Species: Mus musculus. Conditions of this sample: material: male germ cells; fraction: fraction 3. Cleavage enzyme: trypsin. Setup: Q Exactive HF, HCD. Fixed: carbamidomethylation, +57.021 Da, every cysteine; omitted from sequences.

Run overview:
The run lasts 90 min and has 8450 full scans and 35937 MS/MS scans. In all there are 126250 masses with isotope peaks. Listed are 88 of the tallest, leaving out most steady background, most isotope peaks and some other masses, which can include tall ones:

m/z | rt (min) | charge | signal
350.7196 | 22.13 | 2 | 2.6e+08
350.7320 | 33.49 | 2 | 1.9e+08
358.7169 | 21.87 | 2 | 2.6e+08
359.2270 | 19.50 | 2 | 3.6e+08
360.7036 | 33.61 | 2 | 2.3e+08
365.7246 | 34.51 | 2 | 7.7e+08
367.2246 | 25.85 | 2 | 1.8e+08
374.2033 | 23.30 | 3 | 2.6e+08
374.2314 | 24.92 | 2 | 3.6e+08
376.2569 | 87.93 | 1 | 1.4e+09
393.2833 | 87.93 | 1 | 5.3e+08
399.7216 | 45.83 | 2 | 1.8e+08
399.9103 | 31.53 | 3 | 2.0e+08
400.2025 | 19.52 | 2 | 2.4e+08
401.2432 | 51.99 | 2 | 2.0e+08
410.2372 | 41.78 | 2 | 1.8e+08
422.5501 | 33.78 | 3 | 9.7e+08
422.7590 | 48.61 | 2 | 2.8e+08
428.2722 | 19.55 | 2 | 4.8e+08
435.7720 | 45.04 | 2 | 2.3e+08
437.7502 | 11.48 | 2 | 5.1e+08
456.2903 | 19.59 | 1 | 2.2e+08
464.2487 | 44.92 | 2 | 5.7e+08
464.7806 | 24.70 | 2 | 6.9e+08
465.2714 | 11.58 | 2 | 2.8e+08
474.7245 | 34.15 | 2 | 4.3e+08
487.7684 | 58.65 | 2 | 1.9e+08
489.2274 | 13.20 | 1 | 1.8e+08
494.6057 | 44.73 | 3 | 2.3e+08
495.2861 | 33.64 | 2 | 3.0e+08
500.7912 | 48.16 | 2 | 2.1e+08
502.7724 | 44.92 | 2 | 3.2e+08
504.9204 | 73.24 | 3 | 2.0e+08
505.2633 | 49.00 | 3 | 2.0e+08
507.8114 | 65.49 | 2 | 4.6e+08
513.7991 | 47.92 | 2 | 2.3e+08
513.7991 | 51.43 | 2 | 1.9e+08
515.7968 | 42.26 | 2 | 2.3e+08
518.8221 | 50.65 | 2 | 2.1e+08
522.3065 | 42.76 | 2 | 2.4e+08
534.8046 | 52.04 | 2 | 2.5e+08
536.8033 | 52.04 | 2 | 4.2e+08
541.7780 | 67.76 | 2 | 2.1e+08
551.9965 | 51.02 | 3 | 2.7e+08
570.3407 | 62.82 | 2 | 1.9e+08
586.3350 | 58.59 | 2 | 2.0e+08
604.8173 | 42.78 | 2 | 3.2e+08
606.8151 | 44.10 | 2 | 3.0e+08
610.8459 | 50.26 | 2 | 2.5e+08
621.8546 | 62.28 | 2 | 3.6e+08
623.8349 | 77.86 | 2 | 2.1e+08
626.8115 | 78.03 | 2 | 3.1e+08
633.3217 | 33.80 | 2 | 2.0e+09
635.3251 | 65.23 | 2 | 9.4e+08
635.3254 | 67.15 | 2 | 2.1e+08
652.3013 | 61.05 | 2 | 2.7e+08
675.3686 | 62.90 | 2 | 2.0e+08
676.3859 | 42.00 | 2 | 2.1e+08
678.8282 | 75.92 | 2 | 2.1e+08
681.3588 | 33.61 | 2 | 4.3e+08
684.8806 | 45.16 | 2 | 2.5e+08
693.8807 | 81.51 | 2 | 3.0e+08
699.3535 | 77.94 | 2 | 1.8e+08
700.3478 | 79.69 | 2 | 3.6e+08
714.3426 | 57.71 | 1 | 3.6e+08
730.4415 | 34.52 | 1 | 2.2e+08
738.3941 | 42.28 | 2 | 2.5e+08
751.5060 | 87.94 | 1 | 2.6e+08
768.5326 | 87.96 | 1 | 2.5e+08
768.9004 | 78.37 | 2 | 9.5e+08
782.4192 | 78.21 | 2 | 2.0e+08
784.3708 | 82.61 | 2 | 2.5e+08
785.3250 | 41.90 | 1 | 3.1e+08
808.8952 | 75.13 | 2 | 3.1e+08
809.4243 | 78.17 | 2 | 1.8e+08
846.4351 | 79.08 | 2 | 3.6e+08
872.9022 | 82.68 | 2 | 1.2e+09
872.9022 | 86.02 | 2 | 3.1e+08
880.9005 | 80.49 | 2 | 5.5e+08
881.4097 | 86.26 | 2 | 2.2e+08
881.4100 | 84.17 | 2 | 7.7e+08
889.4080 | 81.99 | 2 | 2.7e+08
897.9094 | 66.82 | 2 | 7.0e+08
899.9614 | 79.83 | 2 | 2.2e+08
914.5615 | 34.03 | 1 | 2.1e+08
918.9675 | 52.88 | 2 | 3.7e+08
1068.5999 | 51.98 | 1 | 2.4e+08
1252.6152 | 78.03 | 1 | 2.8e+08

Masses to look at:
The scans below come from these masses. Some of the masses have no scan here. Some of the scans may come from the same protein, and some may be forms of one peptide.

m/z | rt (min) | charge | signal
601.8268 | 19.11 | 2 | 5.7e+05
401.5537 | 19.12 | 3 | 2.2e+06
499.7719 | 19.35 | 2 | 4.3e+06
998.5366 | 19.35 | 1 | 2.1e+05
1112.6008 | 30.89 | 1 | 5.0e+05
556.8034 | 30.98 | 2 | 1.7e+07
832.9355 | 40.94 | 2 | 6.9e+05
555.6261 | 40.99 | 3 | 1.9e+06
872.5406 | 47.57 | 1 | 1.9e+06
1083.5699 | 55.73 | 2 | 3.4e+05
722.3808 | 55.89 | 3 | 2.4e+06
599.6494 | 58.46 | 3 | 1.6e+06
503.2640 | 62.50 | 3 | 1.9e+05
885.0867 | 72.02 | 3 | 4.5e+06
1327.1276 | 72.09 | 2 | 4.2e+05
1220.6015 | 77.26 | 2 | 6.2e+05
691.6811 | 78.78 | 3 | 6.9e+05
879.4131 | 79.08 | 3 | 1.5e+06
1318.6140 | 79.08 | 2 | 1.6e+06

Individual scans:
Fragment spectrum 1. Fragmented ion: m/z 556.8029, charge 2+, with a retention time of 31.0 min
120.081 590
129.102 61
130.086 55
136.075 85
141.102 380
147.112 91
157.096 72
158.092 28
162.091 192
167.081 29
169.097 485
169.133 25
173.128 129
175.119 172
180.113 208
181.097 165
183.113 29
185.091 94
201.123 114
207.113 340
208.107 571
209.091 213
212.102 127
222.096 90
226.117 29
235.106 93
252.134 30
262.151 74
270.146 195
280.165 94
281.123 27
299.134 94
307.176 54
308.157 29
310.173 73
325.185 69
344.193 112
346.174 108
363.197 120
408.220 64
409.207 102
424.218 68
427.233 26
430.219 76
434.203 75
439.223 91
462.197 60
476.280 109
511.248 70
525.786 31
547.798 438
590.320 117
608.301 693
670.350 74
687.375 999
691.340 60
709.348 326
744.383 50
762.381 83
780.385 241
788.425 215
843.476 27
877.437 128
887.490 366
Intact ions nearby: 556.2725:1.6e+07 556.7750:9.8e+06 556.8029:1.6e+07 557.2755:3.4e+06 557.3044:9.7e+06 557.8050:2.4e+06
Fragment assignments: 158.092 (y1-NH3+); 173.128 (internal-VT-CO); 175.119 (y1+); 183.113 (internal-VT-H2O); 201.123 (internal-VT); 208.107 (b2-H2O+); 209.091 (b2-NH3+); 212.102 (internal-PN); 226.117 (b2+); 262.151 (y2+); 307.176 (b3-H2O+); 308.157 (b3-NH3+); 325.185 (b3+); 344.193 (y6++); 346.174 (y3-NH3+); 363.197 (y3+); 408.220 (b4-H2O+); 409.207 (b4-NH3+); 476.280 (y4+); 547.798 (precursor-H2O++); 590.320 (y5+); 670.350 (y6-NH3+); 687.375 (y6+); 788.425 (y7+); 887.490 (y8+)
Possible peptides:
1) QPVTPNLTSR, 99%
From: Mediator of DNA damage checkpoint protein 1 (Mdc1, Q5PSV9)
Looks chimeric with: FSPATPSNYK (2+, m/z 556.27): 147.112 (y1+); 235.106 (b2+); 310.173 (y2+); 424.218 (y3+); 511.248 (y4+); 608.301 (y5+); 709.348 (y6+); 780.385 (y7+); 877.437 (y8+)

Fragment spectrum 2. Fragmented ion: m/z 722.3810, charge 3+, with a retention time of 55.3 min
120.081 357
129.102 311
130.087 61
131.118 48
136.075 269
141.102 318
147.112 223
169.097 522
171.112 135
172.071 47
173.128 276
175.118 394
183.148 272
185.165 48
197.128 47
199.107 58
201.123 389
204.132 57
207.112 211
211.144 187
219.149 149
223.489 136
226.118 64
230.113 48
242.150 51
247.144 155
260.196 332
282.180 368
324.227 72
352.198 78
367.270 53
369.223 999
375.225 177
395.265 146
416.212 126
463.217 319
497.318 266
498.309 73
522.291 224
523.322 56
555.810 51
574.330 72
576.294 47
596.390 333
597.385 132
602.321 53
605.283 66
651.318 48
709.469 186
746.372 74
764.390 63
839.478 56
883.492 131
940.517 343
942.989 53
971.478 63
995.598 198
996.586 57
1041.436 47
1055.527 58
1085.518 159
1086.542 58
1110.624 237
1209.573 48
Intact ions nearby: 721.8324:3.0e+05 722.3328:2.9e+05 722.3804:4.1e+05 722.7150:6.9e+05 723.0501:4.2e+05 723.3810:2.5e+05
Fragment assignments: 141.102 (a2+); 169.097 (b2+); 173.128 (internal-SL-CO); 175.118 (y1+); 183.148 (internal-PI-CO); 201.123 (internal-SL); 211.144 (internal-PI); 230.113 (internal-TQ); 242.150 (internal-LQ); 282.180 (b3+); 324.227 (internal-PIL); 352.198 (y3-NH3+); 367.270 (a4+); 369.223 (y3+); 395.265 (b4+); 497.318 (y4+); 523.322 (b5+); 555.810 (y10++); 596.390 (y5+); 709.469 (y6+); 995.598 (y9+); 1110.624 (y10+)
Possible peptides:
1) APILQDCGSLN(+0.98)GTQIVKPPR, 40%
2) anything else, 60%
From: Mediator of DNA damage checkpoint protein 1 (Mdc1, Q5PSV9), if the peptide is right

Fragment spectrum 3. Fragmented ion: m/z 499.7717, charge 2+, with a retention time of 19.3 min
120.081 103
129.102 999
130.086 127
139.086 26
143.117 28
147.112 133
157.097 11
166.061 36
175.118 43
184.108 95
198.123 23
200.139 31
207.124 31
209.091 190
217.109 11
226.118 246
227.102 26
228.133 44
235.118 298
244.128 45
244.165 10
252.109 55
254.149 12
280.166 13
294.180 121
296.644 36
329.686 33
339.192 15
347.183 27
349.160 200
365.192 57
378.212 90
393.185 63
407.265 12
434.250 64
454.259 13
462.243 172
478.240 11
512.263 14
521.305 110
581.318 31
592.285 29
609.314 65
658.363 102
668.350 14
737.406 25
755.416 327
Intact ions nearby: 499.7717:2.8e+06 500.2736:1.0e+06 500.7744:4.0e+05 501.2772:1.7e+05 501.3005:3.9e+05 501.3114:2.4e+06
Fragment assignments: 120.081 (immonium F); 129.102 (y1-H2O+); 130.086 (y1-NH3+); 147.112 (y1+); 226.118 (b2-H2O+); 227.102 (b2-NH3+); 244.128 (b2+); 294.180 (y2+); 296.644 (b5++); 329.686 (y5++); 349.160 (internal-PHN); 365.192 (internal-HNI); 378.212 (y6++); 407.265 (y3+); 462.243 (internal-PHNI); 478.240 (b4+); 512.263 (internal-HNIF); 521.305 (y4+); 592.285 (b5+); 609.314 (internal-PHNIF); 658.363 (y5+); 755.416 (y6+)
Possible peptides:
1) DKPHNIFK, 99%
From: DnaJ homolog subfamily B member 1 (Dnajb1, Q9QYJ3)

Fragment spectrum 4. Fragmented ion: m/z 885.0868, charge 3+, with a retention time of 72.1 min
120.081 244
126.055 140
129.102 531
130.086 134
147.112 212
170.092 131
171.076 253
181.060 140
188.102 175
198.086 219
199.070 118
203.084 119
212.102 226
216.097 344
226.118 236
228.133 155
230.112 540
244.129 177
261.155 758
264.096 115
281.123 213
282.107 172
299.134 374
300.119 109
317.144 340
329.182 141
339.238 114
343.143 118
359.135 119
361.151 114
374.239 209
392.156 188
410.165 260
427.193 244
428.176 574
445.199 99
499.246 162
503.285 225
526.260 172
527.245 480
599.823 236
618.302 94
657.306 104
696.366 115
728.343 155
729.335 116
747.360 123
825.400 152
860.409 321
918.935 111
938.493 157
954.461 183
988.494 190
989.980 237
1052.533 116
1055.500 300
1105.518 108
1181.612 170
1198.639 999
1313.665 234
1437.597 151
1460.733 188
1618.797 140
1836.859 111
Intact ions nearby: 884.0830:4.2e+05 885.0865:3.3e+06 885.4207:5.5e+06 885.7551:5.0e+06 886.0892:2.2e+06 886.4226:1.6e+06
Fragment assignments: 120.081 (immonium F); 129.102 (y1-H2O+); 130.086 (y1-NH3+); 147.112 (y1+); 188.102 (a2+); 198.086 (b2-H2O+); 199.070 (b2-NH3+); 203.084 (internal-MA); 212.102 (internal-TQ-H2O); 216.097 (b2+); 228.133 (internal-QV); 230.112 (internal-TQ); 244.129 (y2-NH3+); 261.155 (y2+); 299.134 (b3-H2O+); 300.119 (b3-NH3+); 317.144 (b3+); 329.182 (internal-TQV); 339.238 (internal-PLK); 361.151 (internal-MAAS); 374.239 (y3+); 427.193 (b4-H2O+); 428.176 (b4-NH3+); 445.199 (b4+); 503.285 (y4+); 526.260 (b5-H2O+); 527.245 (b5-NH3+); 599.823 (y10++); 618.302 (y5+); 657.306 (b6-H2O+); 696.366 (internal-PLKNQD); 728.343 (b7-H2O+); 860.409 (y7+); 918.935 (y16++); 954.461 (b18++); 988.494 (y8+); 989.980 (y18++); 1055.500 (y19++); 1181.612 (y10-NH3+); 1198.639 (y10+); 1313.665 (y11+); 1437.597 (b14-H2O+); 1460.733 (y12+); 1618.797 (y14+); 1836.859 (y16+)
Possible peptides:
1) QSTQVMAASMSAFDPLKNQDEINK, 99%
From: TFG protein (Tfg, Q9Z1A1)

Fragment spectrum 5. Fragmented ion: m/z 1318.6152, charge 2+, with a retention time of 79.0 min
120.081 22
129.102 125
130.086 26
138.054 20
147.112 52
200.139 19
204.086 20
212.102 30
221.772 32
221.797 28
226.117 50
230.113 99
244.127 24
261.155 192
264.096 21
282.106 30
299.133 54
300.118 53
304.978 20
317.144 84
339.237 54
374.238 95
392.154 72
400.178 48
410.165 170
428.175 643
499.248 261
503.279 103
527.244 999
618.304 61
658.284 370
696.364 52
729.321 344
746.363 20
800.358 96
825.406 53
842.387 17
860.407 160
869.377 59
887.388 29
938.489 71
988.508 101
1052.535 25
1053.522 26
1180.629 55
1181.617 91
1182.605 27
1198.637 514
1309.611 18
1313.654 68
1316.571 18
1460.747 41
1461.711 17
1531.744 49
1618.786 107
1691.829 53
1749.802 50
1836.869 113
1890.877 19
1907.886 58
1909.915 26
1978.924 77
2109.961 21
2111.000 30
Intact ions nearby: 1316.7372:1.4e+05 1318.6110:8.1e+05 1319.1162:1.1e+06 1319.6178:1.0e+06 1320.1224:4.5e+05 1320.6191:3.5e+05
Relative to scan 4, the neutral mass is about 17.02 Da lighter. Recurring here: scan 4's y5+, y7+, y8+, y10+, y11+, y12+, y14+ and y16+. Shifted by that mass: that scan's b3+ to 300.118, b4+ to 428.175.
Fragment assignments: 120.081 (immonium F); 129.102 (y1-H2O+); 130.086 (y1-NH3+); 147.112 (y1+); 212.102 (internal-TQ-H2O); 230.113 (internal-TQ); 244.127 (y2-NH3+); 261.155 (y2+); 282.106 (b3-H2O+); 299.133 (internal-STQ-H2O); 300.118 (b3+); 317.144 (internal-STQ); 339.237 (internal-PLK); 374.238 (y3+); 400.178 (a4+); 410.165 (b4-H2O+); 428.175 (b4+); 499.248 (a5+); 503.279 (y4+); 527.244 (b5+); 618.304 (y5+); 658.284 (b6+); 696.364 (internal-PLKNQD); 729.321 (b7+); 746.363 (y6+); 800.358 (b8+); 842.387 (y7-H2O+); 860.407 (y7+); 869.377 (b9-H2O+); 887.388 (b9+); 988.508 (y8+); 1180.629 (y10-H2O+); 1181.617 (y10-NH3+); 1198.637 (y10+); 1309.611 (precursor-H2O++); 1313.654 (y11+); 1460.747 (y12+); 1618.786 (y14+); 1836.869 (y16+); 1890.877 (b18+); 1907.886 (y17+); 1978.924 (y18+); 2109.961 (y19+)
Possible peptides:
1) (-17.03)-QSTQVMAASMSAFDPLKNQDEINK, 99%
From: TFG protein (Tfg, Q9Z1A1)

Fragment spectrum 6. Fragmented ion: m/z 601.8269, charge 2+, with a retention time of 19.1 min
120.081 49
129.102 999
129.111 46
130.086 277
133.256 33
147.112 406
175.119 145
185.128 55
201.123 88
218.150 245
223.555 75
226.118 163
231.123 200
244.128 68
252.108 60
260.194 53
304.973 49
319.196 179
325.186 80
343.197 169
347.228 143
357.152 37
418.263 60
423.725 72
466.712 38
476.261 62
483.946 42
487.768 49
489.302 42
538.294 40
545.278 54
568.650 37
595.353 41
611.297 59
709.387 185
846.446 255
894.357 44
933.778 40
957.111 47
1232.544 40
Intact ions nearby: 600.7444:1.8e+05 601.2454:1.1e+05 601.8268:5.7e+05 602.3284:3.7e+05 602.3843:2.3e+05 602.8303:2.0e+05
Fragment assignments: 129.102 (y1-H2O+); 130.086 (y1-NH3+); 147.112 (y1+); 201.123 (a2+); 218.150 (y2+); 319.196 (y3+); 423.725 (y7++); 476.261 (b4-H2O+); 487.768 (y8++); 545.278 (y9++); 595.353 (y5+); 709.387 (y6+); 846.446 (y7+)
Possible peptides:
1) IDKHNYLTAK, 99%
From: ATPase family, AAA domain containing 2B (Atad2b, E9Q166)

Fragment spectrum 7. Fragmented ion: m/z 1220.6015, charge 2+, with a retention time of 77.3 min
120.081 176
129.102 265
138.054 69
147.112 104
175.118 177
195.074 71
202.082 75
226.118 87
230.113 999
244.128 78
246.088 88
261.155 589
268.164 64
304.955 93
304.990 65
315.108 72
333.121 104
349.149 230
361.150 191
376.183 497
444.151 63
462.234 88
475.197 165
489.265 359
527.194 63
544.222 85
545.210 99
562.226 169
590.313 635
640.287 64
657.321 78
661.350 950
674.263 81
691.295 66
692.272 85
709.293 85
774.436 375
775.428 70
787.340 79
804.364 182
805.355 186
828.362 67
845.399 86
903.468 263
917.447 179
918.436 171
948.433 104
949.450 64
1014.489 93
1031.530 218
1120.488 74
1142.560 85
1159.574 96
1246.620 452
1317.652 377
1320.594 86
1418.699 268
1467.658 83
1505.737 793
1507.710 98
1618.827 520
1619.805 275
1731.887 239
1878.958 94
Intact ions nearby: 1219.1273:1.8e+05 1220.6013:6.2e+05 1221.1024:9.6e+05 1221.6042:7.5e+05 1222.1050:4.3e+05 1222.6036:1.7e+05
Fragment assignments: 120.081 (immonium F); 129.102 (y1-H2O+); 147.112 (y1+); 202.082 (internal-NS); 230.113 (b2+); 244.128 (y2-NH3+); 246.088 (internal-MN); 261.155 (y2+); 315.108 (internal-MNS-H2O); 333.121 (internal-MNS); 349.149 (internal-NSF); 361.150 (b3+); 376.183 (y3+); 462.234 (internal-NSFL); 475.197 (b4+); 489.265 (y4+); 544.222 (b5-H2O+); 545.210 (b5-NH3+); 562.226 (b5+); 590.313 (y5+); 661.350 (y6+); 691.295 (b6-H2O+); 692.272 (b6-NH3+); 709.293 (b6+); 774.436 (y7+); 804.364 (b7-H2O+); 805.355 (b7-NH3+); 903.468 (y8+); 917.447 (b8-H2O+); 918.436 (b8-NH3+); 1014.489 (y9-NH3+); 1031.530 (y9+); 1142.560 (y10-NH3+); 1159.574 (y10+); 1246.620 (y11+); 1317.652 (y12+); 1418.699 (y13+); 1505.737 (y14+); 1618.827 (y15+); 1731.887 (y16+); 1878.958 (y17+)
Possible peptides:
1) TQMNSFLLSTASQQEIATLDNK, 99%
From: SWI/SNF-related matrix-associated actin-dependent regulator of chromatin subfamily D member 1 (Smarcd1, Q61466)

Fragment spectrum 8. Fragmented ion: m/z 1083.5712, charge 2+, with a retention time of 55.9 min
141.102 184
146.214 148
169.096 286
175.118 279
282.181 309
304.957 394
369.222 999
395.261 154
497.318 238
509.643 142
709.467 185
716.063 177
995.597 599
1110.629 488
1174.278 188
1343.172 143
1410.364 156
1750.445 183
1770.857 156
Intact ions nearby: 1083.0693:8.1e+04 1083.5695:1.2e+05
Fragment assignments: 141.102 (a2+); 169.096 (b2+); 175.118 (y1+); 282.181 (b3+); 369.222 (y3+); 395.261 (b4+); 497.318 (y4+); 709.467 (y6+); 995.597 (y9+); 1110.629 (y10+); 1770.857 (y16+)
Possible peptides:
1) APILQDCGSLN(+0.98)GTQIVKPPR via the M+1 peak, 90%
From: Mediator of DNA damage checkpoint protein 1 (Mdc1, Q5PSV9)

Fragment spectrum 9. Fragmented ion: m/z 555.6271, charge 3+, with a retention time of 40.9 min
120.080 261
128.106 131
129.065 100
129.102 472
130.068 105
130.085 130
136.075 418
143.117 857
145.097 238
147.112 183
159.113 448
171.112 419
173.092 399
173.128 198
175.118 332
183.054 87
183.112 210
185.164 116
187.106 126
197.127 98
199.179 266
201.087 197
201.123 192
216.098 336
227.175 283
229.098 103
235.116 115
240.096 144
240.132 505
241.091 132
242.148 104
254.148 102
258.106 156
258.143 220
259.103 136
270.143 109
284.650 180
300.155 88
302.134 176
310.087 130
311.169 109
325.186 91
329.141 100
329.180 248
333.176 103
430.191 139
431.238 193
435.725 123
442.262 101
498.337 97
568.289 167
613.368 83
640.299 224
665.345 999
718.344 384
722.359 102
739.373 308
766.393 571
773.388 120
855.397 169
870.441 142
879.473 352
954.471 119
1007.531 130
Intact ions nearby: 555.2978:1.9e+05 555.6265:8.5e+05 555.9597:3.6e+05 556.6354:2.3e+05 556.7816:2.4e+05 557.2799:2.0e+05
Fragment assignments: 143.117 (a2+); 171.112 (b2+); 175.118 (y1+); 240.132 (b3-H2O+); 258.143 (b3+); 284.650 (y6++); 302.134 (internal-TAE); 333.176 (y7++); 430.191 (internal-TAEQ); 431.238 (y5+); 568.289 (y6+); 665.345 (y7+); 739.373 (y15-NH3++); 766.393 (y8+); 879.473 (y9+); 1007.531 (y10+)
Possible peptides:
1) GLSVTAEQITPHGAGAR, 99%
From: ATPase family, AAA domain containing 2B (Atad2b, E9Q166)

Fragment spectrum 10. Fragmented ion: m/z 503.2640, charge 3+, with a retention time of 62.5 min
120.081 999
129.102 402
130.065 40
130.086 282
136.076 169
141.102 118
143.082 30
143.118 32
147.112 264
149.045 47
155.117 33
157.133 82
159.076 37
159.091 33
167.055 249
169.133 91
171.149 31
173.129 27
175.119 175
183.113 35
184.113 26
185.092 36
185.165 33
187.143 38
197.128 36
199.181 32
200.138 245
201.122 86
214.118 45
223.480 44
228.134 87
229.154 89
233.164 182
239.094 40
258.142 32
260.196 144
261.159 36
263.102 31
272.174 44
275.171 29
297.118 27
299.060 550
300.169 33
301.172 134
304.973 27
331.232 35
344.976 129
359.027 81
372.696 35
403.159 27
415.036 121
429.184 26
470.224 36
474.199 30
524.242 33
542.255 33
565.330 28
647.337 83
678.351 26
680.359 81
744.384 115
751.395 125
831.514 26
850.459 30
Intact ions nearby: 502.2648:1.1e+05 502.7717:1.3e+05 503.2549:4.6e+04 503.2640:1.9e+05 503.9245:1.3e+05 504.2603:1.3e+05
Fragment assignments: 120.081 (immonium F); 129.102 (y1-H2O+); 130.086 (y1-NH3+); 147.112 (y1+); 200.138 (a2+); 201.122 (y4-NH3++); 228.134 (b2+); 260.196 (y2+); 331.232 (y3+); 542.255 (b6-H2O+); 565.330 (y5+); 680.359 (y6+); 751.395 (y7+); 850.459 (y8+)
Possible peptides:
1) NITGSSPVADFSAIK via the M+1 peak, 99%
From: Epidermal growth factor receptor substrate 15 (Eps15, P42567)

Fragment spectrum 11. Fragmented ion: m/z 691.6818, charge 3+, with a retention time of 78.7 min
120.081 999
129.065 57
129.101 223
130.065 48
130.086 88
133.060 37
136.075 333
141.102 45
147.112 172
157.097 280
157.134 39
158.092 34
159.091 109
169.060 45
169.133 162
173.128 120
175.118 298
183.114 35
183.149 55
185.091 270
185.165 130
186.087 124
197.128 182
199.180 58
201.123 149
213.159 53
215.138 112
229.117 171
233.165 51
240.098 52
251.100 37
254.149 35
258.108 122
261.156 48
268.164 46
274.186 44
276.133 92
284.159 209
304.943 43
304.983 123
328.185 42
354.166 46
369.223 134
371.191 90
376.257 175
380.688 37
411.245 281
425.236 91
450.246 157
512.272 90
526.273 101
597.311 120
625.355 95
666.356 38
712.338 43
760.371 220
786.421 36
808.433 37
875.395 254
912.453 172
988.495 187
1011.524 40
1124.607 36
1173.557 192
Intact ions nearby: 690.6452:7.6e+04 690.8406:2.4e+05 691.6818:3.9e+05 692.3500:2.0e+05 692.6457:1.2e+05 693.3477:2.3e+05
Fragment assignments: 120.081 (immonium F); 136.075 (immonium Y); 157.097 (a2+); 158.092 (y1-NH3+); 169.133 (internal-PV-CO); 175.118 (y1+); 185.091 (b2+); 185.165 (internal-VL-CO); 186.087 (internal-QG); 197.128 (internal-PV); 201.123 (internal-LD-CO); 213.159 (internal-VL); 229.117 (internal-LD); 233.165 (internal-LF-CO); 261.156 (internal-LF); 274.186 (y2+); 276.133 (internal-FQ); 284.159 (b3+); 328.185 (internal-VLD); 380.688 (y6++); 411.245 (y3+); 425.236 (internal-PVLD); 512.272 (b5+); 526.273 (y4+); 597.311 (y5+); 625.355 (b6+); 760.371 (y6+); 875.395 (y7+); 988.495 (y8+); 1173.557 (y10+)
Possible peptides:
1) SPVLDLFQGQLDYADHVR, 99%
From: Thioredoxin domain-containing protein 11 (Txndc11, Q8K2W3)

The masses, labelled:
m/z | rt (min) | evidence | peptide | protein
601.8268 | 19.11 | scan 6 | IDKHNYLTAK | Atad2b
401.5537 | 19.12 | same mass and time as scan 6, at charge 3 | IDKHNYLTAK | Atad2b
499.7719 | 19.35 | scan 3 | DKPHNIFK | Dnajb1
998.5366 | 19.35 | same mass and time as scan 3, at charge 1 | DKPHNIFK | Dnajb1
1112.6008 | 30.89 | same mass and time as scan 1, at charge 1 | QPVTPNLTSR | Mdc1
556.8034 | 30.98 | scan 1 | QPVTPNLTSR | Mdc1
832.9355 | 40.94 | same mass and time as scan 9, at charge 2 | GLSVTAEQITPHGAGAR | Atad2b
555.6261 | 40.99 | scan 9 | GLSVTAEQITPHGAGAR | Atad2b
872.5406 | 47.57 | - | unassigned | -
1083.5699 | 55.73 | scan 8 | APILQDCGSLN(+0.98)GTQIVKPPR via the M+1 peak | Mdc1
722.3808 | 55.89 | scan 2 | APILQDCGSLN(+0.98)GTQIVKPPR (only a guess) | Mdc1, if the peptide is right
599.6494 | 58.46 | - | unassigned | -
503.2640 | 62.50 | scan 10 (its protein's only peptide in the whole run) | NITGSSPVADFSAIK via the M+1 peak | Eps15 (rests on one peptide)
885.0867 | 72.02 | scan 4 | QSTQVMAASMSAFDPLKNQDEINK | Tfg
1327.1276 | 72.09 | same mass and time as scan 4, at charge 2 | QSTQVMAASMSAFDPLKNQDEINK | Tfg
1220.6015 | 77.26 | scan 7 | TQMNSFLLSTASQQEIATLDNK | Smarcd1
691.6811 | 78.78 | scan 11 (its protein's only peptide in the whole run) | SPVLDLFQGQLDYADHVR | Txndc11 (rests on one peptide)
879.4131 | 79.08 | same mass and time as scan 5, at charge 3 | (-17.03)-QSTQVMAASMSAFDPLKNQDEINK | Tfg
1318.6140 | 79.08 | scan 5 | (-17.03)-QSTQVMAASMSAFDPLKNQDEINK | Tfg

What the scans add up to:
- Scans 1 and 8: 2 peptides of Mediator of DNA damage checkpoint protein 1 (Mdc1, Q5PSV9). These scans cover residues 86-105 and 1231-1240 of its 1707 residues. Scan 2 may belong here too.
- Scans 6 and 9: 2 peptides of ATPase family, AAA domain containing 2B (Atad2b, E9Q166). These scans cover residues 1014-1023 and 1088-1104 of its 1460 residues.